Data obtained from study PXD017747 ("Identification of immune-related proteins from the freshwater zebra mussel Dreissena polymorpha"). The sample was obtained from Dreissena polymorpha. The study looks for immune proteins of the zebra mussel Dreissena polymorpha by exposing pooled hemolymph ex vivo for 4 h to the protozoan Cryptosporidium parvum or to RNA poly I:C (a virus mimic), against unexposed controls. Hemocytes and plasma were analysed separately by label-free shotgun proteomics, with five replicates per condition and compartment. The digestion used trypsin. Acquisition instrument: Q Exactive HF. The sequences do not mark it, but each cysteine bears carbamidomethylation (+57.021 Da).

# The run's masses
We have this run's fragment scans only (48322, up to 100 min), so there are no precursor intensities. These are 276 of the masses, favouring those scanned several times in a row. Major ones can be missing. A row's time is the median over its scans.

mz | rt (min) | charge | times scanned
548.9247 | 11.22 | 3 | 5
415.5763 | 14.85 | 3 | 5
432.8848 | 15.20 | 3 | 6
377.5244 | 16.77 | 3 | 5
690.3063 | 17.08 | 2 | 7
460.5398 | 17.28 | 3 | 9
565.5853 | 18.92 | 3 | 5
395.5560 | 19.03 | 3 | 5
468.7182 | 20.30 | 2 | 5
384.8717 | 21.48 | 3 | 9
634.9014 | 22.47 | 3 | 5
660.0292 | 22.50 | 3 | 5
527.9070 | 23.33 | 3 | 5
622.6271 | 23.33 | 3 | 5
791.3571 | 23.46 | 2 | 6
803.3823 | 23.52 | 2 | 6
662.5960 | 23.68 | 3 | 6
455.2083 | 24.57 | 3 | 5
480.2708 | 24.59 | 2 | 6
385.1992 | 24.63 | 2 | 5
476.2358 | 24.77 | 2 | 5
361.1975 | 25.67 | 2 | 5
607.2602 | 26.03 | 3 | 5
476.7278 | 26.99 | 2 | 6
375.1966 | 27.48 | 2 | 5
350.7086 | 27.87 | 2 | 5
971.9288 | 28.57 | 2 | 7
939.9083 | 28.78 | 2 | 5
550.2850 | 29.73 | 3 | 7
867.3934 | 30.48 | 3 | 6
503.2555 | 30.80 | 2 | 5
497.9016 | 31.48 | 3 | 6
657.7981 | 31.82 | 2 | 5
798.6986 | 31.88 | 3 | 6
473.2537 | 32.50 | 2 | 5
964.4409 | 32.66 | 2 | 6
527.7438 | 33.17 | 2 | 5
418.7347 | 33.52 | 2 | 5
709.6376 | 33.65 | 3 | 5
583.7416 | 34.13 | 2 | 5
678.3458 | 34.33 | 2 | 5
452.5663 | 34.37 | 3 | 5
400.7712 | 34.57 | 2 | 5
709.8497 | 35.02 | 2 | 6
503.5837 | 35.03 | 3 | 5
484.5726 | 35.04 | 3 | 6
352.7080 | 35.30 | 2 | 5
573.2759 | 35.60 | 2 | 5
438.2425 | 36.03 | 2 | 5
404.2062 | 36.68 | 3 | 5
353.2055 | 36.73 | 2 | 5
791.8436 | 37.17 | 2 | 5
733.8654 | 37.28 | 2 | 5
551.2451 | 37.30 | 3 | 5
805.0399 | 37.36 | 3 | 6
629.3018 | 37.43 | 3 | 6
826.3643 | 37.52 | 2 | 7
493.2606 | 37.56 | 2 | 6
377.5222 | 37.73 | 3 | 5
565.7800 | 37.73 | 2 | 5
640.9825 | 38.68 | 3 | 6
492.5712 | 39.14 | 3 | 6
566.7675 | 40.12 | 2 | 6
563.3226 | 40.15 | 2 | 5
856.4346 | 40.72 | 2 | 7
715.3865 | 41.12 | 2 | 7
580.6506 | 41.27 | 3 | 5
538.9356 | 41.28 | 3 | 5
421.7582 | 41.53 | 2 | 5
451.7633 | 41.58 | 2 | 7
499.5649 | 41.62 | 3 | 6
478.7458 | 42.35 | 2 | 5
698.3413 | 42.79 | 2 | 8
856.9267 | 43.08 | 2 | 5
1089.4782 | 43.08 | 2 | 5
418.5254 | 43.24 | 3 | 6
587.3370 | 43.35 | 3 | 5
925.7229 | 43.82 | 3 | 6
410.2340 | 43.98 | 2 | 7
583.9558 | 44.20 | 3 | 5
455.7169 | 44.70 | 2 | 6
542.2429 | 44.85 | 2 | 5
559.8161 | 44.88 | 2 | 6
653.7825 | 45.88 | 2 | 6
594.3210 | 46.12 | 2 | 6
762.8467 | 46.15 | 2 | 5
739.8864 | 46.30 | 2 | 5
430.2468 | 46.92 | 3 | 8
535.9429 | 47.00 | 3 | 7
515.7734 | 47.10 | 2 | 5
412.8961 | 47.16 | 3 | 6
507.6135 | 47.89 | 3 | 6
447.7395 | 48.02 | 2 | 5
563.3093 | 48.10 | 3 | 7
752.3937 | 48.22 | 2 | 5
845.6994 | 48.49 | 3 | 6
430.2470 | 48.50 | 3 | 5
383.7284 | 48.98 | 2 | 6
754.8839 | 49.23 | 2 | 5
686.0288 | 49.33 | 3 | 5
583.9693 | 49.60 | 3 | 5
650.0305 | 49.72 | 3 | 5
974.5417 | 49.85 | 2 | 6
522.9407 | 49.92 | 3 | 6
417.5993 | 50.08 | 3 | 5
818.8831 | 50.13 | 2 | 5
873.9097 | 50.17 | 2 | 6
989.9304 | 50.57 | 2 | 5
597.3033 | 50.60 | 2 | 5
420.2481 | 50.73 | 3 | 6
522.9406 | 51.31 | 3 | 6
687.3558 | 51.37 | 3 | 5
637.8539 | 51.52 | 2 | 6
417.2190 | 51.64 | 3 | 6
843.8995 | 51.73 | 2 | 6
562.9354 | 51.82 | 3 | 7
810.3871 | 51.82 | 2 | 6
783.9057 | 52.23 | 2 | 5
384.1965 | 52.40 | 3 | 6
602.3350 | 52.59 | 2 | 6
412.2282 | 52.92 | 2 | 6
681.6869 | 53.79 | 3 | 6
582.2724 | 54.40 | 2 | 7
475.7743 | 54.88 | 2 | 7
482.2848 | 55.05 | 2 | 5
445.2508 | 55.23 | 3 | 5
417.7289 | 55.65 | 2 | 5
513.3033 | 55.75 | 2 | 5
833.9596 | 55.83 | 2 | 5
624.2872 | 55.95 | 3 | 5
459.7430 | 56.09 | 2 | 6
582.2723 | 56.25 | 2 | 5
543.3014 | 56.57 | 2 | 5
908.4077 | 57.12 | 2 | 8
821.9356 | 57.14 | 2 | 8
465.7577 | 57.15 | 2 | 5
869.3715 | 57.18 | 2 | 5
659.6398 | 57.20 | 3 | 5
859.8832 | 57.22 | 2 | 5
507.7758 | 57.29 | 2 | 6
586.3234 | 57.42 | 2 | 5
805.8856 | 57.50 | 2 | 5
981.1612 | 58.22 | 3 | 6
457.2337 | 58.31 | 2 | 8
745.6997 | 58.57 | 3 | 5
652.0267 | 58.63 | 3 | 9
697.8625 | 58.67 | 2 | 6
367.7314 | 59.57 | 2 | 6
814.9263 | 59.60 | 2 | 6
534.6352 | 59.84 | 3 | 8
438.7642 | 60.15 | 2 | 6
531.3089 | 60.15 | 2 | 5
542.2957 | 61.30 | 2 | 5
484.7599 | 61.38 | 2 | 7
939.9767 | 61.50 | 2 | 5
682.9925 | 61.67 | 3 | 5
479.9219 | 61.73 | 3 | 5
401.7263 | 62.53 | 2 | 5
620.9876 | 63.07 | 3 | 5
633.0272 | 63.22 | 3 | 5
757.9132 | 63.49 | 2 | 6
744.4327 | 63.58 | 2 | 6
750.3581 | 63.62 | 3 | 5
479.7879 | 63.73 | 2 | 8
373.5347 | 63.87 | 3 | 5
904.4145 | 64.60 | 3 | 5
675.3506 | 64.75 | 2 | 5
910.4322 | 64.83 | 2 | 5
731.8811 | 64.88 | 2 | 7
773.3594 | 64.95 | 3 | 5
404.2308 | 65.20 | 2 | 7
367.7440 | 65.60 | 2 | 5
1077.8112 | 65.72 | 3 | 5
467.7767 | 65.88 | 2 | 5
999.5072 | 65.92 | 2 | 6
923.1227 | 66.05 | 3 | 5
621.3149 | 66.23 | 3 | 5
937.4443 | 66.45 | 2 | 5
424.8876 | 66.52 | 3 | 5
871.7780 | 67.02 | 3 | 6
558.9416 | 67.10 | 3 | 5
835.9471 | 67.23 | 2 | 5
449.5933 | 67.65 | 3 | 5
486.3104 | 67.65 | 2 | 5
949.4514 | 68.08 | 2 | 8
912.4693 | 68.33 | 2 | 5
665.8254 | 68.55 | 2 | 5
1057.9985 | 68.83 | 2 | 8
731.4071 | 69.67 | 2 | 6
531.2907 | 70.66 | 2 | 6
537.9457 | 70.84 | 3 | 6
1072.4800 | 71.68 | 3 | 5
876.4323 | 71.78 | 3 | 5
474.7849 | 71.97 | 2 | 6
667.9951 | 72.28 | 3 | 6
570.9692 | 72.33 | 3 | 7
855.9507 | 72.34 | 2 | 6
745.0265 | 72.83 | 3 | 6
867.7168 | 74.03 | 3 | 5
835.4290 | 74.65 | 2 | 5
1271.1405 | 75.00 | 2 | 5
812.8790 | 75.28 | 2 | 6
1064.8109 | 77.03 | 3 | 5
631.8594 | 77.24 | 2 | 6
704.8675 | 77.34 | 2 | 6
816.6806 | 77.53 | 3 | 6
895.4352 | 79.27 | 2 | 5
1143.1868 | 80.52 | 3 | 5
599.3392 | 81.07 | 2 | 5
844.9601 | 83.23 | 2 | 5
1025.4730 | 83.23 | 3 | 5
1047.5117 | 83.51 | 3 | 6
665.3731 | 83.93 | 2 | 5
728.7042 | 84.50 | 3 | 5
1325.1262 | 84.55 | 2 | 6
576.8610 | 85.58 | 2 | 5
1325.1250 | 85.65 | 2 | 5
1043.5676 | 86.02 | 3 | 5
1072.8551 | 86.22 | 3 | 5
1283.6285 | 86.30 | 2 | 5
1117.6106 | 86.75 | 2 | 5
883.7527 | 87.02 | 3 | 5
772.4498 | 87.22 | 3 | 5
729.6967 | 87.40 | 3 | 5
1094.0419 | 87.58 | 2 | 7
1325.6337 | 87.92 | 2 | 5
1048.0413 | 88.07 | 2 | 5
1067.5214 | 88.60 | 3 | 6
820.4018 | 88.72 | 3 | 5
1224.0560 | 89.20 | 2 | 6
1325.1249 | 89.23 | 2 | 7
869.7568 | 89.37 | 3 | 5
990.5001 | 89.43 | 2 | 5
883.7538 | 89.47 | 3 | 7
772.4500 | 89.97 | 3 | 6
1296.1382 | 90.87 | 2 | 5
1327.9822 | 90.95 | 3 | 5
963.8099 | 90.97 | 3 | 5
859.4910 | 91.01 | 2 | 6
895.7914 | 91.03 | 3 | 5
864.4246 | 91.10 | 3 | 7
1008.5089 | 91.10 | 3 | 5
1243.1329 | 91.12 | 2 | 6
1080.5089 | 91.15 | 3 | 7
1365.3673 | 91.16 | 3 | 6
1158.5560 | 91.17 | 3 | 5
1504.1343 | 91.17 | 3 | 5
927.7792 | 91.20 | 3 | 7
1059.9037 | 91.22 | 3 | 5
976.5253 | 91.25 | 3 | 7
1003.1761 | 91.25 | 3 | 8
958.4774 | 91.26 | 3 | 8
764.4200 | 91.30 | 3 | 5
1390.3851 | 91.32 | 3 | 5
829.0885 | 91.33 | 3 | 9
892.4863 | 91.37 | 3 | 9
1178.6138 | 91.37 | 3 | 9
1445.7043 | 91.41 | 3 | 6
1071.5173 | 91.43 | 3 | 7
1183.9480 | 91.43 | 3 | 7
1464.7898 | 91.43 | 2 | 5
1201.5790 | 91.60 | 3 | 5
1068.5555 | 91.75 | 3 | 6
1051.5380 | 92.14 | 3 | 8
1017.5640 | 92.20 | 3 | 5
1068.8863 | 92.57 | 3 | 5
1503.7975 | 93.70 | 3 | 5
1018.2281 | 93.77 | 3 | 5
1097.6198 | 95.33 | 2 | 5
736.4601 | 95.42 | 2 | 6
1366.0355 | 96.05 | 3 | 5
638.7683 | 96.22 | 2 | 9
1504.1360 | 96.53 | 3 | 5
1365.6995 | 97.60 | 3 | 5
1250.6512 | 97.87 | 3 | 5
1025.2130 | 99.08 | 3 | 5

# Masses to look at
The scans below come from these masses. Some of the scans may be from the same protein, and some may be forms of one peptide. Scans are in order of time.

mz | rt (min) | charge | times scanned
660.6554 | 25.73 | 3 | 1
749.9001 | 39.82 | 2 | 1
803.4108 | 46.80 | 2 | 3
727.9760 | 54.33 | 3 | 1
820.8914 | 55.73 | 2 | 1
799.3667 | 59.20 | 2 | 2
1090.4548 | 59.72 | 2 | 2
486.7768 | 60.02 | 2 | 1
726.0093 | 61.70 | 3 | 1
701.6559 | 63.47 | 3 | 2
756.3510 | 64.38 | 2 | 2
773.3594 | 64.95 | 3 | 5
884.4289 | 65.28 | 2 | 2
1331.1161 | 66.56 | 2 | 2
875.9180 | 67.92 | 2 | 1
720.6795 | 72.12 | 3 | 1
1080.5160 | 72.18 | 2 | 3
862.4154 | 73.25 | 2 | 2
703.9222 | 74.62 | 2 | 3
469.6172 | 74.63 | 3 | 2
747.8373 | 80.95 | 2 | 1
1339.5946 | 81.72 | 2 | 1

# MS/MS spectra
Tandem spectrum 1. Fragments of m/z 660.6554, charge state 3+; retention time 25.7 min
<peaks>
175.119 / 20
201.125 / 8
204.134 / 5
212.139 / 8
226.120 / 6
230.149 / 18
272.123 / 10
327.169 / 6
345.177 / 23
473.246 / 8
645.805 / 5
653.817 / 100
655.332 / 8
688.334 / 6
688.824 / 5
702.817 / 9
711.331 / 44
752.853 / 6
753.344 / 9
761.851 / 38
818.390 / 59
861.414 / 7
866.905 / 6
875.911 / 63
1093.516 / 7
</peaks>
Assignments:
175.119,y1 +R
473.246,y5
1093.516,y11
653.817,y13^2+ +GR
711.331,y14^2+ +N(deam)
761.851,y15^2+ +T
875.911,y17^2+ +DL
230.149,b2 +TK
345.177,b3 +D
702.817,y14-17^2+
752.853,y15-18^2+
753.344,y15-17^2+
866.905,y17-18^2+
212.139,b2-18
327.169,b3-18
688.334,b13-18^2+
688.824,b13-17^2+
Sequence: TKDLTN(deam)GRFQSSGNGPGSR (probable)
From: Sushi, von Willebrand factor type A, EGF and pentraxin domain-containing protein 1 (DPMN_082738, A0A9D3Y9T2)

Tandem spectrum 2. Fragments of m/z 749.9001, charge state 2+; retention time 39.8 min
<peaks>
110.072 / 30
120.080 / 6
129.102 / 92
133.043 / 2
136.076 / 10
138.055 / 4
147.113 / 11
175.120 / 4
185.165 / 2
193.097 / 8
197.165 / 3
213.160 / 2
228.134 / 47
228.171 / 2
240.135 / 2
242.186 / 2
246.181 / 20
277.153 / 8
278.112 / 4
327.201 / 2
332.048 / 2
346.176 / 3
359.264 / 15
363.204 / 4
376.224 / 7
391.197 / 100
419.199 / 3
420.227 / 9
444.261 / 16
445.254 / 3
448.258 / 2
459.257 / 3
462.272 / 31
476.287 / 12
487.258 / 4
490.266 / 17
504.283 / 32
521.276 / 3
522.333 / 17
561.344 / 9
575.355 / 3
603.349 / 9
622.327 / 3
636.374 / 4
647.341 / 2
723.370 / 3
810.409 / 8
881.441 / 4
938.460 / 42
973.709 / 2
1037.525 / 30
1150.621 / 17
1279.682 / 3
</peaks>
Assignments:
147.113,y1 +K
420.227,y3 +CL
521.276,y4 +T
622.327,y5 +T
723.370,y6 +T
810.409,y7 +S
881.441,y8 +A
938.460,y9 +G
1037.525,y10 +V
1150.621,y11 +L
462.272,b4
561.344,b5 +V
129.102,y1-18
242.186,y2-18
444.261,b4-18
193.097,a2
228.134,int VGA
133.043,immonium C(cam)
136.076,immonium Y
Sequence: GYKLVGASTTTCLK (secure)
From: Sushi, von Willebrand factor type A, EGF and pentraxin domain-containing protein 1 (DPMN_082738, A0A9D3Y9T2)

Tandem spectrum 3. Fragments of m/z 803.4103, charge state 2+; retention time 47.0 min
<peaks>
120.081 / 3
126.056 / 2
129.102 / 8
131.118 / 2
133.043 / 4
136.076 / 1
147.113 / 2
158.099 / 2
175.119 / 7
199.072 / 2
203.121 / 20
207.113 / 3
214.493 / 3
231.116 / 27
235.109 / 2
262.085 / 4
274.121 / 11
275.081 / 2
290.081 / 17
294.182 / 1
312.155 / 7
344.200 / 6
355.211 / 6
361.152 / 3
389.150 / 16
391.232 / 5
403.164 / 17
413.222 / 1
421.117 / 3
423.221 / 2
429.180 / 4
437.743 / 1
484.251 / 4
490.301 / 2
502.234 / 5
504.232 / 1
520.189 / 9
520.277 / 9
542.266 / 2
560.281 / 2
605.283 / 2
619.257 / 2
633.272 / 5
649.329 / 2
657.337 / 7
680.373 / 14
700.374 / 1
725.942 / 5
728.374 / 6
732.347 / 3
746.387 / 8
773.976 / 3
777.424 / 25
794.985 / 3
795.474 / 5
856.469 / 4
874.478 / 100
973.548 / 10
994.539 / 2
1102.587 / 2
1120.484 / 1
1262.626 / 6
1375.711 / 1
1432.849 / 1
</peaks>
Assignments:
147.113,y1 +K
355.211,y3 +HA
484.251,y4 +E
680.373,y6 +PV
777.424,y7 +P
874.478,y8 +P
437.743,y8^2+
973.548,y9 +V
1102.587,y10 +E
1262.626,y11 +C
1375.711,y12 +I
231.116,b2 +MV
344.200,b3 +I
504.232,b4 +C
633.272,b5 +E
732.347,b6 +V
129.102,y1-18
856.469,y8-18
203.121,a2
605.283,a5
262.085,int CE-28
274.121,int IC
290.081,int CE
294.182,int VPP
389.150,int CEV
391.232,int VPPP
403.164,int ICE
423.221,int EVPP
502.234,int VICE
520.277,int PPPVE
560.281,int PPVEH
657.337,int PPPVEH
133.043,immonium C(cam)
Sequence: MVICEVPPPVEHAK (secure)
From: Sushi, von Willebrand factor type A, EGF and pentraxin domain-containing protein 1 (DPMN_082738, A0A9D3Y9T2)

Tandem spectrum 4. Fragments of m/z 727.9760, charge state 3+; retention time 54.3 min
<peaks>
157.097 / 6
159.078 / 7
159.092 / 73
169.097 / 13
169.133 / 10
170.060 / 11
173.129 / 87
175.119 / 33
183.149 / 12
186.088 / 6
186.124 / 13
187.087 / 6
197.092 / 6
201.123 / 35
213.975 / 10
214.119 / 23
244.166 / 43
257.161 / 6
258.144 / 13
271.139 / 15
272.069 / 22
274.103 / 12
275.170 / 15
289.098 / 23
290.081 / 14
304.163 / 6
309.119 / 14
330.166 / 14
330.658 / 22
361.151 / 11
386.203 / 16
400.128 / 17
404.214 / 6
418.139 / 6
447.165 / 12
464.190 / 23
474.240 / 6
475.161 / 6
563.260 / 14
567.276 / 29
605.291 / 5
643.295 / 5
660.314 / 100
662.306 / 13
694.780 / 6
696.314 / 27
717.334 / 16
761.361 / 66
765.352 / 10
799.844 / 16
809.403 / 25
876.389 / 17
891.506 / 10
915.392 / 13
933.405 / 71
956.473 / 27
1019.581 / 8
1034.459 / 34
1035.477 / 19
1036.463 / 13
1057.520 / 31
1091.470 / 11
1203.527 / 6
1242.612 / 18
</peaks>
Assignments:
175.119,y1 +R
304.163,y2 +E
464.190,y3 +C
563.260,y4 +V
660.314,y5 +P
330.658,y5^2+
761.361,y6 +T
876.389,y7 +D
933.405,y8 +G
1034.459,y9 +T
201.123,b2 +SI
330.166,b3 +E
447.165,y3-17
915.392,y8-18
173.129,a2
1091.470,p^2+
159.078,int GT
272.069,int EC-18
274.103,int DGT
289.098,int CQ
290.081,int EC
400.128,int ECQ-18
418.139,int ECQ
475.161,int CQAD
159.092,immonium W
Sequence: SIECQADGTWTGDTPVCER (secure)
From: Sushi, von Willebrand factor type A, EGF and pentraxin domain-containing protein 1 (DPMN_082738, A0A9D3Y9T2)
Likely interfering peptide: VNGQTFLEYEQK (2+), giving b2 214.119, b3 271.139, y2 275.170, y3 404.214, y4 567.276, y6 809.403, y7 956.473, y8 1057.520

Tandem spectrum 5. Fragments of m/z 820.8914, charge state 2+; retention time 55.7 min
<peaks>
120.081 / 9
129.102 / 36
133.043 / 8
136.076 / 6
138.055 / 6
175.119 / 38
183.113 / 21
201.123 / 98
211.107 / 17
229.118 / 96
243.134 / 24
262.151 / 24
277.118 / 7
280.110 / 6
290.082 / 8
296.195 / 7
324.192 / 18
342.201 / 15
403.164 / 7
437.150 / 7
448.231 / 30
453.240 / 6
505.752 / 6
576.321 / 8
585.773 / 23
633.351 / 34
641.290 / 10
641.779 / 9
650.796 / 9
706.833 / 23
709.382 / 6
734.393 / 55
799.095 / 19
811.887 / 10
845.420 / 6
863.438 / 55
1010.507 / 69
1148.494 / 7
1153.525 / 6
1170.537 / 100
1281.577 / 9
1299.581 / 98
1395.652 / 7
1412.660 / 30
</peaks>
Assignments:
175.119,y1 +R
262.151,y2 +S
448.231,y3 +W
576.321,y4 +K
633.351,y5 +G
734.393,y6 +T
863.438,y7 +E
1010.507,y8 +F
505.752,y8^2+
1170.537,y9 +C
585.773,y9^2+
1299.581,y10 +E
1412.660,y11 +I
706.833,y11^2+
229.118,b2 +EV
342.201,b3 +I
845.420,y7-18
1281.577,y10-18
641.290,y10-18^2+
641.779,y10-17^2+
211.107,b2-18
324.192,b3-18
201.123,a2
811.887,p-18^2+
243.134,int IE
277.118,int FE
290.082,int EC
403.164,int IEC
437.150,int ECF
120.081,immonium F
133.043,immonium C(cam)
Sequence: EVIECFETGKWSR (secure)
From: Sushi, von Willebrand factor type A, EGF and pentraxin domain-containing protein 1 (DPMN_082738, A0A9D3Y9T2)

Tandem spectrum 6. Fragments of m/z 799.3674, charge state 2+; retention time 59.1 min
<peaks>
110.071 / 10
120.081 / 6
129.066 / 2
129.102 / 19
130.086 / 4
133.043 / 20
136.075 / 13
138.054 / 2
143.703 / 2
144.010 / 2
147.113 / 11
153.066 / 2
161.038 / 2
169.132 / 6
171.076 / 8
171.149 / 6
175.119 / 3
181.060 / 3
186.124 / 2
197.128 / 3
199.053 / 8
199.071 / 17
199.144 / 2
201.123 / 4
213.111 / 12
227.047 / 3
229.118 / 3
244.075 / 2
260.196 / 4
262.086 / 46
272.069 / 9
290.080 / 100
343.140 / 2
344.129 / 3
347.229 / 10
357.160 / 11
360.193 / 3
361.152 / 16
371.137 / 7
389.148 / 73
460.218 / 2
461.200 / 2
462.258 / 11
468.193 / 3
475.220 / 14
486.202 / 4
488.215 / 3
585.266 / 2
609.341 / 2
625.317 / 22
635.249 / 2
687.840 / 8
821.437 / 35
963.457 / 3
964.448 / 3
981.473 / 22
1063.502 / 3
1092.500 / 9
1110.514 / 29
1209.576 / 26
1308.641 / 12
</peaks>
Assignments:
147.113,y1 +K
260.196,y2 +L
347.229,y3 +S
462.258,y4 +D
625.317,y5 +Y
821.437,y7 +PV
981.473,y8 +C
1110.514,y9 +E
1209.576,y10 +V
1308.641,y11 +V
290.080,b2 +CE
389.148,b3 +V
488.215,b4 +V
129.102,y1-18
130.086,y1-17
963.457,y8-18
964.448,y8-17
1092.500,y9-18
272.069,b2-18
371.137,b3-18
133.043,a1
262.086,a2
361.152,a3
460.218,a4
169.132,int PV-28
171.149,int VV-28
197.128,int PV
199.144,int VV
201.123,int SL
229.118,int EV
357.160,int CPV
360.193,int PVY
475.220,int PVYD
486.202,int VECP
136.075,immonium Y
Sequence: CEVVECPVYDSLK (secure)
From: Sushi, von Willebrand factor type A, EGF and pentraxin domain-containing protein 1 (DPMN_082738, A0A9D3Y9T2)

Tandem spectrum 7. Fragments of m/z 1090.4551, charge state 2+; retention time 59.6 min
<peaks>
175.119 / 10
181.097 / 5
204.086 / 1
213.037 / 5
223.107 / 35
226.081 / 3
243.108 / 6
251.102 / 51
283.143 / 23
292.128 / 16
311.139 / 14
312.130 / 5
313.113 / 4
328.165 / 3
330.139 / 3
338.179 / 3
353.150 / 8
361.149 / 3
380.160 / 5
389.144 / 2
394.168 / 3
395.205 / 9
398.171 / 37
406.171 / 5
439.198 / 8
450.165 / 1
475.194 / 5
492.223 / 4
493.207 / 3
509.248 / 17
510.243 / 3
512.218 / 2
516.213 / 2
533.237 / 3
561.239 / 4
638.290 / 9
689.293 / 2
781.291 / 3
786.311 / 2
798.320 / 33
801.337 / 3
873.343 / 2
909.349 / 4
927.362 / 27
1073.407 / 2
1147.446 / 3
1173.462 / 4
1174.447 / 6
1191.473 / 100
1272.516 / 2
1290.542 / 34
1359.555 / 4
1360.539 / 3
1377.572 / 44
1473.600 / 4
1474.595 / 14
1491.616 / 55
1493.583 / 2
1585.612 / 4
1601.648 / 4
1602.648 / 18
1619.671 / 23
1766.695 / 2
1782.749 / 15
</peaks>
Assignments:
175.119,y1 +R
338.179,y2 +Y
395.205,y3 +G
509.248,y4 +N
638.290,y5 +E
798.320,y6 +C
927.362,y7 +E
1191.473,y9 +TY
1290.542,y10 +V
1377.572,y11 +S
1491.616,y12 +N
1619.671,y13 +Q
1782.749,y14 +Y
251.102,b2 +SY
398.171,b3 +F
561.239,b4 +Y
689.293,b5 +Q
492.223,y4-17
781.291,y6-17
909.349,y7-18
1073.407,y8-17
1173.462,y9-18
1174.447,y9-17
1359.555,y11-18
1360.539,y11-17
1473.600,y12-18
1474.595,y12-17
1602.648,y13-17
801.337,y13-18^2+
380.160,b3-18
786.311,b6-17
873.343,b7-17
223.107,a2
533.237,a4
243.108,int QN
283.143,int YF-28
292.128,int YQ
311.139,int YF
312.130,int QNS-18
330.139,int QNS
406.171,int YQN
439.198,int FYQ
493.207,int YQNS
Sequence: SYFYQNSVTYECENGYR (secure)
From: Sushi, von Willebrand factor type A, EGF and pentraxin domain-containing protein 1 (DPMN_082738, A0A9D3Y9T2)

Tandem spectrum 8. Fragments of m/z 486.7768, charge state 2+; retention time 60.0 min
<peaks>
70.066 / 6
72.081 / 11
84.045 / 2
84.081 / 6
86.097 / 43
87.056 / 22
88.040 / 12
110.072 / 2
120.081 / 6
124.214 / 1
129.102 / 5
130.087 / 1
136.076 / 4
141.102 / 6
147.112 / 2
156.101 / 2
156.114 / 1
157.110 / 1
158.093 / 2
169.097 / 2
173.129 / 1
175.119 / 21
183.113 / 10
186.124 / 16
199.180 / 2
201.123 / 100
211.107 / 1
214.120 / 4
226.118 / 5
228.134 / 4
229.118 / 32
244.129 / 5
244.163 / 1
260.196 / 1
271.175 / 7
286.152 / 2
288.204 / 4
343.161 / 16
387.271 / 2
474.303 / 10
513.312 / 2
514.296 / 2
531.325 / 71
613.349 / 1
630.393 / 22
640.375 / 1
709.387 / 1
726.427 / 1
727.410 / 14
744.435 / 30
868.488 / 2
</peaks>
Assignments:
175.119,y1 +R
288.204,y2 +I
387.271,y3 +V
474.303,y4 +S
531.325,y5 +G
630.393,y6 +V
744.435,y7 +N
229.118,b2 +DL
343.161,b3 +N
157.110,y1-18
158.093,y1-17
271.175,y2-17
513.312,y5-18
514.296,y5-17
726.427,y7-18
727.410,y7-17
211.107,b2-18
88.040,a1
201.123,a2
186.124,int NV-28
214.120,int NV
226.118,int VGS-18
228.134,int LN
244.129,int VGS
72.081,immonium V
86.097,immonium L/I
87.056,immonium N
Sequence: DLNVGSVIR (secure)
From: Sushi, von Willebrand factor type A, EGF and pentraxin domain-containing protein 1 (DPMN_082738, A0A9D3Y9T2)

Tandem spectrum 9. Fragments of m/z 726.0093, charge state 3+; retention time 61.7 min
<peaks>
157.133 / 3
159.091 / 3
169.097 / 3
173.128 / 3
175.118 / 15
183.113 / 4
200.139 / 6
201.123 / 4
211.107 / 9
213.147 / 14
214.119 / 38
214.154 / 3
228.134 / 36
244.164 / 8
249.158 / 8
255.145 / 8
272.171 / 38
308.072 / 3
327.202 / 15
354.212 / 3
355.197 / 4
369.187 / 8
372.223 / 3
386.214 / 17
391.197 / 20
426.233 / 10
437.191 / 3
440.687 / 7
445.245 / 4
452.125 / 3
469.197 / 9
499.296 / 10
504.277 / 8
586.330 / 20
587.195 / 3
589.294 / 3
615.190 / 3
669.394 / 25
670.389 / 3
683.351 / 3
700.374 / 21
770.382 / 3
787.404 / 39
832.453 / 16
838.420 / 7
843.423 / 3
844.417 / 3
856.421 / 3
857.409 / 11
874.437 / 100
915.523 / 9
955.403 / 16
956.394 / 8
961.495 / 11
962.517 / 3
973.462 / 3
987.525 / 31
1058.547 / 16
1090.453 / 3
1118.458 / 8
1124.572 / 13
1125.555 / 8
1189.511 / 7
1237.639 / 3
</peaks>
Assignments:
175.118,y1 +R
272.171,y2 +P
386.214,y3 +N
499.296,y4 +L
586.330,y5 +S
700.374,y6 +N
787.404,y7 +S
874.437,y8 +S
987.525,y9 +I
1058.547,y10 +A
683.351,y13^2+ +SGY
228.134,b2 +VQ
391.197,b3 +Y
504.277,b4 +I
955.403,b8
1118.458,b9 +Y
1189.511,b10 +A
255.145,y2-17
369.187,y3-17
770.382,y7-17
856.421,y8-18
857.409,y8-17
211.107,b2-17
200.139,a2
173.128,int IS-28
183.113,int IS-18
201.123,int IS
308.072,int CM(ox)
452.125,int CM(ox)SG
Sequence: VQYICM(ox)SGYAISSNSLNPR (secure)
From: Sushi, von Willebrand factor type A, EGF and pentraxin domain-containing protein 1 (DPMN_082738, A0A9D3Y9T2)

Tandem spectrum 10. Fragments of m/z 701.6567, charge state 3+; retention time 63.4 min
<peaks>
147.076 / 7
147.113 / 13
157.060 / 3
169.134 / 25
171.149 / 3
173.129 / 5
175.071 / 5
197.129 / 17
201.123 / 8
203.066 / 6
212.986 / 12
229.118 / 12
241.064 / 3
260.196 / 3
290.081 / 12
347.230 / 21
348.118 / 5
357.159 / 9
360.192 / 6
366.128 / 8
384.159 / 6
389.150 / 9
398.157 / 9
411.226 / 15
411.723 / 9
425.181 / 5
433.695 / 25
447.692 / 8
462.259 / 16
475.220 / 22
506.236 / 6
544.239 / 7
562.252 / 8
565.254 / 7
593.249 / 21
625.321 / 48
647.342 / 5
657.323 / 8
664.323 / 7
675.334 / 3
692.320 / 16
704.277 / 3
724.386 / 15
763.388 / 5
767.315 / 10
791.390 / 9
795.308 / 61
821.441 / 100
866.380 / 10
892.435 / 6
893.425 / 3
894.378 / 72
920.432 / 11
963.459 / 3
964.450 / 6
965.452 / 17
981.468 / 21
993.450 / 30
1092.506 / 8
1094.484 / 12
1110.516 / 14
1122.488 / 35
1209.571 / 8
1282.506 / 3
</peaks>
Relative to scan 6, this peptide measures about 505.23 Da heavier. The peaks in common include that scan's y2, y3, y4, y5, y7, y8, y9 and y10. Moved by the same mass: that scan's b2 to 795.308 (b6 here), b3 to 894.378 (b7 here), b4 to 993.450 (b8 here).
Assignments:
147.113,y1 +K
260.196,y2 +L
347.230,y3 +S
462.259,y4 +D
625.321,y5 +Y
724.386,y6 +V
821.441,y7 +P
411.226,y7^2+
981.468,y8 +C
1110.516,y9 +E
1209.571,y10 +V
203.066,b2 +SD
506.236,b4 +FR
795.308,b6 +CE
398.157,b6^2+
894.378,b7 +V
447.692,b7^2+
993.450,b8 +V
1122.488,b9 +E
1282.506,b10 +C
963.459,y8-18
964.450,y8-17
1092.506,y9-18
389.150,b6-18^2+
175.071,a2
767.315,a6
866.380,a7
965.452,a8
169.134,int PV-28
173.129,int SL-28
197.129,int PV
201.123,int SL
229.118,int EV
290.081,int CE
348.118,int YDS-18
357.159,int CPV
360.192,int PVY
366.128,int YDS
475.220,int PVYD
562.252,int PVYDS
593.249,int FRCE
675.334,int PVYDSL
Sequence: SDFRCEVVECPVYDSLK (secure)
From: Sushi, von Willebrand factor type A, EGF and pentraxin domain-containing protein 1 (DPMN_082738, A0A9D3Y9T2)

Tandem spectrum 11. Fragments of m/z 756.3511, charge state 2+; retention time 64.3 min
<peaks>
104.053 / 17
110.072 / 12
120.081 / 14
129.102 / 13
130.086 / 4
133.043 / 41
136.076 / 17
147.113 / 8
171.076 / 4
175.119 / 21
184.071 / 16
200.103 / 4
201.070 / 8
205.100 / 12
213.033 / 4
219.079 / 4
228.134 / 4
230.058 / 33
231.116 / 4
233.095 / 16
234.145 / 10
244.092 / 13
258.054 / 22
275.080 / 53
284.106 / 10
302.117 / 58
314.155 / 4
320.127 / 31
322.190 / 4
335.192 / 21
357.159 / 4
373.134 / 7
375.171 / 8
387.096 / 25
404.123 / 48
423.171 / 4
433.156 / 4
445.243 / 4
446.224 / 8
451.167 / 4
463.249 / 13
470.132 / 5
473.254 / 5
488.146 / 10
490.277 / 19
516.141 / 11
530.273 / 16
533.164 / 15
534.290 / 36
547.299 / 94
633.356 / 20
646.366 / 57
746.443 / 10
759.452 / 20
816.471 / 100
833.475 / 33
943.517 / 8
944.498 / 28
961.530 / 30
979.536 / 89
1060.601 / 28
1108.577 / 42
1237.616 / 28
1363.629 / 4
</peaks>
Assignments:
175.119,y1 +R
322.190,y2 +F
490.277,y4 +PA
547.299,y5 +G
646.366,y6 +V
759.452,y7 +L
816.471,y8 +G
979.536,y9 +Y
1108.577,y10 +E
1237.616,y11 +E
275.080,b2 +CN
404.123,b3 +E
533.164,b4 +E
473.254,y4-17
530.273,y5-17
258.054,b2-17
387.096,b3-17
516.141,b4-17
133.043,a1
244.092,int NE
373.134,int NEE
120.081,immonium F
136.076,immonium Y
Sequence: CNEEYGLVGPAFR (secure)
From: Sushi, von Willebrand factor type A, EGF and pentraxin domain-containing protein 1 (DPMN_082738, A0A9D3Y9T2)

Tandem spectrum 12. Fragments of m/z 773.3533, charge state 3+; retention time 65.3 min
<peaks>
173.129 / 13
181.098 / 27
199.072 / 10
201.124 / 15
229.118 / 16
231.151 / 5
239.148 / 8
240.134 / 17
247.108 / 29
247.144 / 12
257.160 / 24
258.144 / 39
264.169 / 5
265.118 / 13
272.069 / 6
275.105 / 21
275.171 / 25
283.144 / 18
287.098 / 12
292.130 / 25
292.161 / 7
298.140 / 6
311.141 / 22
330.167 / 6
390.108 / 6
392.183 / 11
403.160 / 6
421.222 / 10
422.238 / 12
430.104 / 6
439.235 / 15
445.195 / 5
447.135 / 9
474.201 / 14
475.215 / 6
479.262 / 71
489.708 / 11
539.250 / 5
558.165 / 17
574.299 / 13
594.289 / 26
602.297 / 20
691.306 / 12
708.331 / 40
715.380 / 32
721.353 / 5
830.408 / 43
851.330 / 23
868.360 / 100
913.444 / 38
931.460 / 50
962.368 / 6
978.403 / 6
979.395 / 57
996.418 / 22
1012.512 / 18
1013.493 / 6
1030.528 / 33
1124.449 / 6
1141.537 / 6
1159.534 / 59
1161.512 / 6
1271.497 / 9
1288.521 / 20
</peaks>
Assignments:
275.171,y2 +QK
422.238,y3 +F
479.262,y4 +G
240.134,y4^2+
594.289,y5 +D
708.331,y6 +N
868.360,y7 +C
996.418,y8 +Q
1288.521,y10 +EY
292.161,b2 +KY
439.235,b3 +F
602.297,b4 +Y
715.380,b5 +L
830.408,b6 +D
931.460,b7 +T
1030.528,b8 +V
257.160,y2-18
258.144,y2-17
691.306,y6-17
851.330,y7-17
978.403,y8-18
979.395,y8-17
489.708,y8-18^2+
1271.497,y10-17
421.222,b3-18
913.444,b7-18
1012.512,b8-18
1013.493,b8-17
264.169,a2
574.299,a4
173.129,int TV-28
201.124,int TV
229.118,int LD
283.144,int YF-28
287.098,int NDG
292.130,int YQ
311.141,int YF
330.167,int LDT
390.108,int CND
392.183,int YLD
445.195,int DTVE
474.201,int YFY
539.250,int FYLD
Sequence: KYFYLDTVEYQCNDGFQK (secure)
From: Sushi, von Willebrand factor type A, EGF and pentraxin domain-containing protein 1 (DPMN_082738, A0A9D3Y9T2)

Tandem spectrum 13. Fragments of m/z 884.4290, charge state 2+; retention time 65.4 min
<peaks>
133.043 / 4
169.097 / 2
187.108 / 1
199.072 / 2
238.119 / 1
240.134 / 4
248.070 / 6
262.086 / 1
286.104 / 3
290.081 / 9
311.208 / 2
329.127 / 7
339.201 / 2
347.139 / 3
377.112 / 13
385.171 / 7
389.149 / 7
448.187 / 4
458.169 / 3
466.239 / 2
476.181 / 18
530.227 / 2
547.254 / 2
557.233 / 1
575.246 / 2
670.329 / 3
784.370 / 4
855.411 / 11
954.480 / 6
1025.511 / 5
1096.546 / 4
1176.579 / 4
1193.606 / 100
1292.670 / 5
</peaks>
Assignments:
466.239,y4
670.329,y6 +GF
784.370,y7 +N
855.411,y8 +A
954.480,y9 +V
1025.511,y10 +A
1096.546,y11 +A
1193.606,y12 +P
1292.670,y13 +V
187.108,b2 +VS
347.139,b3 +C
476.181,b4 +E
575.246,b5 +V
1176.579,y12-17
169.097,b2-18
329.127,b3-18
458.169,b4-18
557.233,b5-18
448.187,a4
547.254,a5
240.134,int PAA
248.070,int SC
262.086,int CE-28
290.081,int CE
339.201,int VPAA
377.112,int SCE
389.149,int CEV
133.043,immonium C(cam)
Sequence: VSCEVPAAVANGFYAGR (secure)
From: Sushi, von Willebrand factor type A, EGF and pentraxin domain-containing protein 1 (DPMN_082738, A0A9D3Y9T2)

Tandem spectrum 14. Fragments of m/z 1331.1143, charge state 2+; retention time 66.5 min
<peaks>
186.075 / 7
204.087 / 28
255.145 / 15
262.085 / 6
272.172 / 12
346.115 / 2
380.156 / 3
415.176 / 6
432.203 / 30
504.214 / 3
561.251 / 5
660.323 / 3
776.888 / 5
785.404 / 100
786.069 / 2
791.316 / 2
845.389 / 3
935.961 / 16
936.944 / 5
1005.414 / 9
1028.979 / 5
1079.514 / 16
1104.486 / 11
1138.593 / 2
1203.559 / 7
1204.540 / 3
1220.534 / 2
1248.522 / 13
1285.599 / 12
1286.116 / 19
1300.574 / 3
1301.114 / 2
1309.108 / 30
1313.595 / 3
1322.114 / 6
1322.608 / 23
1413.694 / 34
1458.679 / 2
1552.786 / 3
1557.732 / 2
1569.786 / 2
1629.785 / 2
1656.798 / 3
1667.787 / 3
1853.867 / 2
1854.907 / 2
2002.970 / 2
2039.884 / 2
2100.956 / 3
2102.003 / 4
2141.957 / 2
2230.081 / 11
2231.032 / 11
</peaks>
Assignments:
272.172,y2 +PR
432.203,y3 +C
561.251,y4 +E
660.323,y5 +V
845.389,y7 +NA
1005.414,y8 +C
1104.486,y9 +V
1203.559,y10 +V
1413.694,y12 +PI
1569.786,y13 +R
785.404,y13^2+
935.961,y15^2+ +WD
1028.979,y17^2+ +GE
1079.514,y18^2+ +T
262.085,b2 +TC
504.214,b4 +LE
791.316,b7 +TGE
1248.522,b10 +WDR
1458.679,b12 +PI
1557.732,b13 +V
1656.798,b14 +V
2100.956,b18
255.145,y2-17
415.176,y3-17
1552.786,y13-17
776.888,y13-17^2+
1667.787,y14-17
1853.867,y15-17
1220.534,a10
1322.114,p-18^2+
1322.608,p-17^2+
346.115,int CNA
Sequence: TCLETGEWDRPIVVCNAVECPR (secure)
From: Sushi, von Willebrand factor type A, EGF and pentraxin domain-containing protein 1 (DPMN_082738, A0A9D3Y9T2)

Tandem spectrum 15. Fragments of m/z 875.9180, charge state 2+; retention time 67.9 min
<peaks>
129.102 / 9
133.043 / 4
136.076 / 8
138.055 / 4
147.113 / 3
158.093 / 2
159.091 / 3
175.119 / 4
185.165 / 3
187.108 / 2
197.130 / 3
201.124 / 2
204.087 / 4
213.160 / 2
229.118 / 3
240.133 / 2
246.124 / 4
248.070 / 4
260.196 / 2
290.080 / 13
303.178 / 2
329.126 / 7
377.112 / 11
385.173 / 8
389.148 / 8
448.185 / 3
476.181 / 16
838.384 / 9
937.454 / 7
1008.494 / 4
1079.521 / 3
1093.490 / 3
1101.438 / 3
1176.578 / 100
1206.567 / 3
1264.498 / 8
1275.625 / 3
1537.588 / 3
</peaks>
Against scan 13, this peptide measures about 17.02 Da lighter. The peaks in common include scan 13's b2 and b4. Shifted by that mass: scan 13's y8 to 838.384, y9 to 937.454, y10 to 1008.494, y11 to 1079.521, y12 to 1176.578.
Assignments:
175.119,y1 +R
303.178,y3 +AG
838.384,y8
937.454,y9 +V
1008.494,y10 +A
1079.521,y11 +A
1176.578,y12 +P
187.108,b2 +VS
476.181,b4 +CE
158.093,y1-17
329.126,b3-18
448.185,a4
197.130,int VP
201.124,int EV-28
229.118,int EV
240.133,int PAA
248.070,int SC
290.080,int CE
377.112,int SCE
389.148,int CEV
133.043,immonium C(cam)
136.076,immonium Y
Sequence: VSCEVPAAVAN(-nh3)GFYAGR (favoured)
From: Sushi, von Willebrand factor type A, EGF and pentraxin domain-containing protein 1 (DPMN_082738, A0A9D3Y9T2), if the peptide is right

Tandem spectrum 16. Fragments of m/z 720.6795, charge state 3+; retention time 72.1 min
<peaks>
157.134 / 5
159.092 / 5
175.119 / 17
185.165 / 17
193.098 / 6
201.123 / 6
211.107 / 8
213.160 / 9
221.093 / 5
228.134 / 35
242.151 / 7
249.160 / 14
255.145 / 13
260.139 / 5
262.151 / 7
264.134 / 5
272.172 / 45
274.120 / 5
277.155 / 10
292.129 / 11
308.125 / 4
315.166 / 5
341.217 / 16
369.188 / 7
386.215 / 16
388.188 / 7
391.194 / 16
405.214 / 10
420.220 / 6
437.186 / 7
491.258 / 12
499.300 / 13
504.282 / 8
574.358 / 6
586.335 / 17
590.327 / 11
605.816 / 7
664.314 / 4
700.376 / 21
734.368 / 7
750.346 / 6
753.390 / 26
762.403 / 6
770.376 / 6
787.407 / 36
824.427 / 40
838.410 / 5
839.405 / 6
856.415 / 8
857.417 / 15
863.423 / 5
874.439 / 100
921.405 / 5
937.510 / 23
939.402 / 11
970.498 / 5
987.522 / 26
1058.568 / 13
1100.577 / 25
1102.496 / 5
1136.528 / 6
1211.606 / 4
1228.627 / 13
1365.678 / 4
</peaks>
Against scan 9, this peptide measures about 15.99 Da lighter. The peaks in common include that scan's y3, y4, y5, y6, y7, y8, y9 and y10. Moved by the same mass: that scan's b8 to 939.402.
Assignments:
175.119,y1 +R
272.172,y2 +P
386.215,y3 +N
499.300,y4 +L
586.335,y5 +S
700.376,y6 +N
787.407,y7 +S
874.439,y8 +S
987.522,y9 +I
1058.568,y10 +A
1365.678,y13 +SGY
228.134,b2 +VQ
391.194,b3 +Y
504.282,b4 +I
664.314,b5 +C
939.402,b8 +MSG
255.145,y2-17
369.188,y3-17
770.376,y7-17
857.417,y8-17
970.498,y9-17
211.107,b2-17
921.405,b8-18
193.098,int GY-28
201.123,int IS
221.093,int GY
249.160,int YI-28
264.134,int QY-28
274.120,int IC
277.155,int YI
292.129,int QY
308.125,int SGY
315.166,int NSL
405.214,int QYI
437.186,int YIC
Sequence: VQYICMSGYAISSNSLNPR (secure)
From: Sushi, von Willebrand factor type A, EGF and pentraxin domain-containing protein 1 (DPMN_082738, A0A9D3Y9T2)
Likely interfering peptide: VIQYLAYVAASSR (2+), giving b2 213.160, y2 262.151, b3 341.217, y4 420.220, y5 491.258, y6 590.327, y7 753.390, y8 824.427, y9 937.510, y10 1100.577, y11 1228.627

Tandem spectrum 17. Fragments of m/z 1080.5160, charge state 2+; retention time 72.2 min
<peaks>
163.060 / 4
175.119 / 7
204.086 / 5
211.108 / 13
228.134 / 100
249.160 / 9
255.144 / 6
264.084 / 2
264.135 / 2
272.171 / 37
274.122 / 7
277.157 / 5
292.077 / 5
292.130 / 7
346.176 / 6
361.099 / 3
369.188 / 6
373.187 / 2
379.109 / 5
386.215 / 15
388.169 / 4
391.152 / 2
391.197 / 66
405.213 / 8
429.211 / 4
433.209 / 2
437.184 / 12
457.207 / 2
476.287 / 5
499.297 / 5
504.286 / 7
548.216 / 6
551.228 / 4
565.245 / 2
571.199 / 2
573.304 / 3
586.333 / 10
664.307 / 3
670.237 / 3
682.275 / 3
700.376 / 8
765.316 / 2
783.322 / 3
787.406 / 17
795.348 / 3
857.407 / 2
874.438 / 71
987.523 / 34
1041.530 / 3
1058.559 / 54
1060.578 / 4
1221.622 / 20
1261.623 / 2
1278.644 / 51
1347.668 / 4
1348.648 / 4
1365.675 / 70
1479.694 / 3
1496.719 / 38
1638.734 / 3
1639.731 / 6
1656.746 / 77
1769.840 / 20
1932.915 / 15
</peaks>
Same neutral mass as scan 16, in a different charge state and at about the same time. Recurring here: scan 16's y4, y5, y6, y7, y8, y9, y10 and y13.
Assignments:
175.119,y1 +R
272.171,y2 +P
386.215,y3 +N
499.297,y4 +L
586.333,y5 +S
700.376,y6 +N
787.406,y7 +S
874.438,y8 +S
987.523,y9 +I
1058.559,y10 +A
1221.622,y11 +Y
1278.644,y12 +G
1365.675,y13 +S
1496.719,y14 +M
1656.746,y15 +C
1769.840,y16 +I
228.134,b2 +VQ
391.197,b3 +Y
504.286,b4 +I
664.307,b5 +C
795.348,b6 +M
255.144,y2-17
369.188,y3-17
857.407,y8-17
1041.530,y10-17
1261.623,y12-17
1347.668,y13-18
1348.648,y13-17
1479.694,y14-17
1638.734,y15-18
1639.731,y15-17
211.108,b2-17
373.187,b3-18
476.287,a4
249.160,int YI-28
264.084,int CM-28
264.135,int QY-28
274.122,int IC
277.157,int YI
292.077,int CM
292.130,int QY
361.099,int CMS-18
379.109,int CMS
405.213,int QYI
429.211,int NSLN
437.184,int YIC
565.245,int QYIC
Sequence: VQYICMSGYAISSNSLNPR (secure)
From: Sushi, von Willebrand factor type A, EGF and pentraxin domain-containing protein 1 (DPMN_082738, A0A9D3Y9T2)

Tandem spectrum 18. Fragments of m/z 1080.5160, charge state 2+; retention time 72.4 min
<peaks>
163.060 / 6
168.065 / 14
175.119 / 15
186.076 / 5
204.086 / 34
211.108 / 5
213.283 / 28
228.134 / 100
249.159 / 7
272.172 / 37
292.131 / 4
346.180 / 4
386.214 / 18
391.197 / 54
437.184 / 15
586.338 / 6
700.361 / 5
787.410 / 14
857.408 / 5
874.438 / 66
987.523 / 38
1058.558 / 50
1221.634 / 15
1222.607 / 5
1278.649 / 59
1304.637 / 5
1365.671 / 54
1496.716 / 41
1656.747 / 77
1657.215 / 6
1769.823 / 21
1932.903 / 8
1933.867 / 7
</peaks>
Same precursor as scan 17 and at about the same time. Shared peaks include scan 17's y9, y10, y11, y12, y13, y14, y15 and y16.
Assignments:
175.119,y1 +R
272.172,y2 +P
386.214,y3 +N
586.338,y5 +SL
787.410,y7 +SN
874.438,y8 +S
987.523,y9 +I
1058.558,y10 +A
1221.634,y11 +Y
1278.649,y12 +G
1365.671,y13 +S
1496.716,y14 +M
1656.747,y15 +C
1769.823,y16 +I
1932.903,y17 +Y
228.134,b2 +VQ
391.197,b3 +Y
857.408,y8-17
211.108,b2-17
292.131,int QY
437.184,int YIC
Sequence: VQYICMSGYAISSNSLNPR (secure)
From: Sushi, von Willebrand factor type A, EGF and pentraxin domain-containing protein 1 (DPMN_082738, A0A9D3Y9T2)

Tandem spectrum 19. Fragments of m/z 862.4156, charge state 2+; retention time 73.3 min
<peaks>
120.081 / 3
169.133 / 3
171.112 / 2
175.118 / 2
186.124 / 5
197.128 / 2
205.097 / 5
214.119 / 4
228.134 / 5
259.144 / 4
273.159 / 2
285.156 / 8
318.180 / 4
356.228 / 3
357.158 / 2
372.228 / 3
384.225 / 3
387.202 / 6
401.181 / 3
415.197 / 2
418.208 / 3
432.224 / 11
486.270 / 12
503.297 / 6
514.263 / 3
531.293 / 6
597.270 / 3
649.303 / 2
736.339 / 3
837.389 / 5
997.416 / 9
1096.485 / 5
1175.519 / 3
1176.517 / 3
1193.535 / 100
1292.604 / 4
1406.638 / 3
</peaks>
Assignments:
175.118,y1 +R
649.303,y6
736.339,y7 +S
837.389,y8 +T
997.416,y9 +C
1096.485,y10 +V
1193.535,y11 +P
597.270,y11^2+
1292.604,y12 +V
1406.638,y13 +N
205.097,b2 +FG
318.180,b3 +L
432.224,b4 +N
531.293,b5 +V
1175.519,y11-18
1176.517,y11-17
415.197,b4-17
514.263,b5-17
503.297,a5
169.133,int VP-28
171.112,int GL
186.124,int NV-28
197.128,int VP
214.119,int NV
228.134,int LN
285.156,int GLN
357.158,int PVC
384.225,int GLNV
120.081,immonium F
Sequence: FGLNVPVCTSSGSWGR (secure)
From: Sushi, von Willebrand factor type A, EGF and pentraxin domain-containing protein 1 (DPMN_082738, A0A9D3Y9T2)

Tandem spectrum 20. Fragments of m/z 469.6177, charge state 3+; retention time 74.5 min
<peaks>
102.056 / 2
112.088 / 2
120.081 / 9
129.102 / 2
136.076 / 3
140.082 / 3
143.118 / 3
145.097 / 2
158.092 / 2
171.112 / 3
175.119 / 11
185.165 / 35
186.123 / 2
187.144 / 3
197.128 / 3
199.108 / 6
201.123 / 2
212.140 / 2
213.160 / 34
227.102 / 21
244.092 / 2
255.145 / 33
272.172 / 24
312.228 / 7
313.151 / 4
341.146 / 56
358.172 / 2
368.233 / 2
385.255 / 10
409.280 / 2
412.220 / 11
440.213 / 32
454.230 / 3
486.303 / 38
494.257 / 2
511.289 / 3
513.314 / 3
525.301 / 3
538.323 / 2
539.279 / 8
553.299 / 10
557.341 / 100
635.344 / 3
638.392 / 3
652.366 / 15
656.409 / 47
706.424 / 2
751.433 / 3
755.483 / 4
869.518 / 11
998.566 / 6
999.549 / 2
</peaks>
Assignments:
175.119,y1 +R
272.172,y2 +P
385.255,y3 +L
486.303,y4 +T
557.341,y5 +A
656.409,y6 +V
755.483,y7 +V
869.518,y8 +N
998.566,y9 +E
213.160,b2 +LV
312.228,b3 +V
409.280,b4 +P
538.323,b5 +E
652.366,b6 +N
751.433,b7 +V
158.092,y1-17
255.145,y2-17
368.233,y3-17
638.392,y6-18
635.344,b6-17
185.165,a2
143.118,int VA-28
171.112,int VA
197.128,int VP
199.108,int PE-28
227.102,int PE
244.092,int EN
341.146,int PEN
440.213,int VPEN
539.279,int PENVV
102.056,immonium E
112.088,immonium R-17
Sequence: LVVPENVVATLPR (secure)
From: Sushi, von Willebrand factor type A, EGF and pentraxin domain-containing protein 1 (DPMN_082738, A0A9D3Y9T2)

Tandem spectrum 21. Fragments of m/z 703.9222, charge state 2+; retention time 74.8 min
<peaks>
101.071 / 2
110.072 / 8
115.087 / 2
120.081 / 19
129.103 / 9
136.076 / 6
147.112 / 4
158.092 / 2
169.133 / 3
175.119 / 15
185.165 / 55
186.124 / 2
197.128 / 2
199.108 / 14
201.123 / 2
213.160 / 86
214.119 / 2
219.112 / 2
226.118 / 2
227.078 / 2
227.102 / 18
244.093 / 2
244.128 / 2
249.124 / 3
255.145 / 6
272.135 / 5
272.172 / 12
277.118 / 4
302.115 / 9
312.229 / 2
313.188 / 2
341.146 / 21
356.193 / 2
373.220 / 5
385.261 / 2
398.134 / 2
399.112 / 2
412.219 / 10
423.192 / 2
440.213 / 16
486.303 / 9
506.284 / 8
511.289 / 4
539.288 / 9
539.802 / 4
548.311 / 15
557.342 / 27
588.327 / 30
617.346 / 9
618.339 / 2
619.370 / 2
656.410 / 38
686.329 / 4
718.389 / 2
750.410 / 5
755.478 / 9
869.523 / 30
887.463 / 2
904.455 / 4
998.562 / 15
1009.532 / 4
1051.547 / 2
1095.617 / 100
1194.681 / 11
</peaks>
The same neutral mass as scan 20, in a different charge state and at about the same time. Recurring here: scan 20's y2, y3, y4, y5, y6, y7, y8 and y9.
Assignments:
175.119,y1 +R
272.172,y2 +P
385.261,y3 +L
486.303,y4 +T
557.342,y5 +A
656.410,y6 +V
755.478,y7 +V
869.523,y8 +N
998.562,y9 +E
1095.617,y10 +P
548.311,y10^2+
1194.681,y11 +V
213.160,b2 +LV
312.229,b3 +V
158.092,y1-17
255.145,y2-17
539.802,y10-17^2+
185.165,a2
169.133,int VP-28
186.124,int NV-28
197.128,int VP
199.108,int PE-28
214.119,int NV
227.102,int PE
244.093,int EN
313.188,int NVV
341.146,int PEN
440.213,int VPEN
Sequence: LVVPENVVATLPR (secure)
From: Sushi, von Willebrand factor type A, EGF and pentraxin domain-containing protein 1 (DPMN_082738, A0A9D3Y9T2)

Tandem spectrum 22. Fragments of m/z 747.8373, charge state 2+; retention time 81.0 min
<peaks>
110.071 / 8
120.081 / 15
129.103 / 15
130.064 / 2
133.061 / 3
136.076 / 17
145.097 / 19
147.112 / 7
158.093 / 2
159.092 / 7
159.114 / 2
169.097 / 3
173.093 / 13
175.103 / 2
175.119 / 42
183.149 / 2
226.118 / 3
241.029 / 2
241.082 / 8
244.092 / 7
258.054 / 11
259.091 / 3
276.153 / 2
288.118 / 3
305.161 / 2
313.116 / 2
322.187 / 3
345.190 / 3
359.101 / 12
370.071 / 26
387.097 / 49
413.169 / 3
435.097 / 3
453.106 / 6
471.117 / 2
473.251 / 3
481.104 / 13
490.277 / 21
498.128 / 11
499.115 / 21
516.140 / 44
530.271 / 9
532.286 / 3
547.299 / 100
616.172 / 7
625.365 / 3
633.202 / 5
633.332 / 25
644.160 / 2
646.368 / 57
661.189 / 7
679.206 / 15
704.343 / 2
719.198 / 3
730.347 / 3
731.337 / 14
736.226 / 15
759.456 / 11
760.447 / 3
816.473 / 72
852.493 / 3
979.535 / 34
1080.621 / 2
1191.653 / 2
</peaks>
Relative to scan 11, this peptide measures about 17.03 Da lighter. Recurring here: that scan's y1, y2, y4, y5, y6, y7, y8 and y9. Shifted by that mass: scan 11's b2 to 258.054, b3 to 387.097, b4 to 516.140.
Assignments:
175.119,y1 +R
322.187,y2 +F
490.277,y4 +PA
547.299,y5 +G
646.368,y6 +V
759.456,y7 +L
816.473,y8 +G
979.535,y9 +Y
258.054,b2 +CN(-nh3)
387.097,b3 +E
516.140,b4 +E
679.206,b5 +Y
736.226,b6 +G
158.093,y1-17
305.161,y2-17
473.251,y4-17
530.271,y5-17
241.029,b2-17
370.071,b3-17
498.128,b4-18
499.115,b4-17
661.189,b5-18
719.198,b6-17
359.101,a3
169.097,int PA
226.118,int GPA
241.082,int EE-18
259.091,int EE
120.081,immonium F
136.076,immonium Y
Sequence: CN(-nh3)EEYGLVGPAFR (favoured)
From: Sushi, von Willebrand factor type A, EGF and pentraxin domain-containing protein 1 (DPMN_082738, A0A9D3Y9T2), if the peptide is right

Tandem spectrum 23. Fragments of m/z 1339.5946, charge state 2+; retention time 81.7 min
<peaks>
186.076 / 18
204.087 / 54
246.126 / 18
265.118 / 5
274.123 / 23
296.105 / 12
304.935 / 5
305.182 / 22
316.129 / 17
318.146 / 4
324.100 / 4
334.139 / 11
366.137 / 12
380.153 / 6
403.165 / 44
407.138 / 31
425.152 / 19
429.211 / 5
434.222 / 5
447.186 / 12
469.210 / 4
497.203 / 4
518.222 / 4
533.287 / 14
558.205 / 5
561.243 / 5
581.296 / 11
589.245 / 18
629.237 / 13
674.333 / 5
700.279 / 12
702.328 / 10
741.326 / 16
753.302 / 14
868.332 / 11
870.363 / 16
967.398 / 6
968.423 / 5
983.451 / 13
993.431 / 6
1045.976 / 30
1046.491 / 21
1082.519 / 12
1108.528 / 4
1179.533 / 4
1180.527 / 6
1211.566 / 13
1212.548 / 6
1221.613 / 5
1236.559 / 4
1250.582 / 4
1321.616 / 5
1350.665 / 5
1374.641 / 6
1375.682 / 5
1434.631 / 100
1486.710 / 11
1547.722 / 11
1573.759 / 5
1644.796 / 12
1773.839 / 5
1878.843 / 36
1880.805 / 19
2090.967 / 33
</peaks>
Assignments:
305.182,y3 +TGK
434.222,y4 +E
581.296,y5 +F
741.326,y6 +C
870.363,y7 +E
983.451,y8 +I
1082.519,y9 +V
1211.566,y10 +E
1486.710,y12 +FK
1573.759,y13 +S
1644.796,y14 +A
1773.839,y15 +E
2090.967,y18 +PGY
1045.976,y18^2+
265.118,b2 +YT
425.152,b3 +C
407.138,b3-18
318.146,int YPG
403.165,int IEC
447.186,int PGYE
518.222,int PGYEA
Sequence: YTCYPGYEASFKEVIECFETGK (secure)
From: Sushi, von Willebrand factor type A, EGF and pentraxin domain-containing protein 1 (DPMN_082738, A0A9D3Y9T2)

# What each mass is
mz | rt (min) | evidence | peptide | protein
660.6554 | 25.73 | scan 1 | TKDLTN(deam)GRFQSSGNGPGSR | Sushi, von Willebrand factor type A, EGF and pentraxin domain-containing protein 1 (A0A9D3Y9T2)
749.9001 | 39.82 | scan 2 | GYKLVGASTTTCLK | Sushi, von Willebrand factor type A, EGF and pentraxin domain-containing protein 1 (A0A9D3Y9T2)
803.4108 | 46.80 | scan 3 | MVICEVPPPVEHAK | Sushi, von Willebrand factor type A, EGF and pentraxin domain-containing protein 1 (A0A9D3Y9T2)
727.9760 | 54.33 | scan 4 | SIECQADGTWTGDTPVCER | Sushi, von Willebrand factor type A, EGF and pentraxin domain-containing protein 1 (A0A9D3Y9T2)
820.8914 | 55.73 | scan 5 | EVIECFETGKWSR | Sushi, von Willebrand factor type A, EGF and pentraxin domain-containing protein 1 (A0A9D3Y9T2)
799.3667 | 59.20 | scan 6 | CEVVECPVYDSLK | Sushi, von Willebrand factor type A, EGF and pentraxin domain-containing protein 1 (A0A9D3Y9T2)
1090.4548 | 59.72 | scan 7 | SYFYQNSVTYECENGYR | Sushi, von Willebrand factor type A, EGF and pentraxin domain-containing protein 1 (A0A9D3Y9T2)
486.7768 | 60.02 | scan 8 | DLNVGSVIR | Sushi, von Willebrand factor type A, EGF and pentraxin domain-containing protein 1 (A0A9D3Y9T2)
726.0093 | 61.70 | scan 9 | VQYICM(ox)SGYAISSNSLNPR | Sushi, von Willebrand factor type A, EGF and pentraxin domain-containing protein 1 (A0A9D3Y9T2)
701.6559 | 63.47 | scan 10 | SDFRCEVVECPVYDSLK | Sushi, von Willebrand factor type A, EGF and pentraxin domain-containing protein 1 (A0A9D3Y9T2)
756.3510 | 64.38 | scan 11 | CNEEYGLVGPAFR | Sushi, von Willebrand factor type A, EGF and pentraxin domain-containing protein 1 (A0A9D3Y9T2)
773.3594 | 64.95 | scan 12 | KYFYLDTVEYQCNDGFQK | Sushi, von Willebrand factor type A, EGF and pentraxin domain-containing protein 1 (A0A9D3Y9T2)
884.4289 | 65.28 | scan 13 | VSCEVPAAVANGFYAGR | Sushi, von Willebrand factor type A, EGF and pentraxin domain-containing protein 1 (A0A9D3Y9T2)
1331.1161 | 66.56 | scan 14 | TCLETGEWDRPIVVCNAVECPR | Sushi, von Willebrand factor type A, EGF and pentraxin domain-containing protein 1 (A0A9D3Y9T2)
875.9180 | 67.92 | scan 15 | VSCEVPAAVAN(-nh3)GFYAGR (uncertain) | Sushi, von Willebrand factor type A, EGF and pentraxin domain-containing protein 1 (A0A9D3Y9T2), if the peptide is right
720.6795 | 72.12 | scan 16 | VQYICMSGYAISSNSLNPR | Sushi, von Willebrand factor type A, EGF and pentraxin domain-containing protein 1 (A0A9D3Y9T2)
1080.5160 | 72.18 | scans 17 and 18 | VQYICMSGYAISSNSLNPR | Sushi, von Willebrand factor type A, EGF and pentraxin domain-containing protein 1 (A0A9D3Y9T2)
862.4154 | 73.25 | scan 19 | FGLNVPVCTSSGSWGR | Sushi, von Willebrand factor type A, EGF and pentraxin domain-containing protein 1 (A0A9D3Y9T2)
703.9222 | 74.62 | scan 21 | LVVPENVVATLPR | Sushi, von Willebrand factor type A, EGF and pentraxin domain-containing protein 1 (A0A9D3Y9T2)
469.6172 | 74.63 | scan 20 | LVVPENVVATLPR | Sushi, von Willebrand factor type A, EGF and pentraxin domain-containing protein 1 (A0A9D3Y9T2)
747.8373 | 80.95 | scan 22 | CN(-nh3)EEYGLVGPAFR (uncertain) | Sushi, von Willebrand factor type A, EGF and pentraxin domain-containing protein 1 (A0A9D3Y9T2), if the peptide is right
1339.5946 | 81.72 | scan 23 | YTCYPGYEASFKEVIECFETGK | Sushi, von Willebrand factor type A, EGF and pentraxin domain-containing protein 1 (A0A9D3Y9T2)

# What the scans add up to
- Scans 1, 2, 3, 4, 5, 6, 7, 8, 9, 10, 11, 12, 13, 14, 16, 17, 18, 19, 20, 21 and 23: 17 peptides of Sushi, von Willebrand factor type A, EGF and pentraxin domain-containing protein 1 (DPMN_082738, A0A9D3Y9T2). These scans cover residues 1869-1893, 2020-2053, 2106-2124, 2221-2229, 2363-2384, 2410-2423, 2533-2551, 2637-2649, 2672-2690, 2743-2776, 2789-2801, 2839-2855 and 2962-2975 of its 3661 residues. Scans 15 and 22 may belong here too.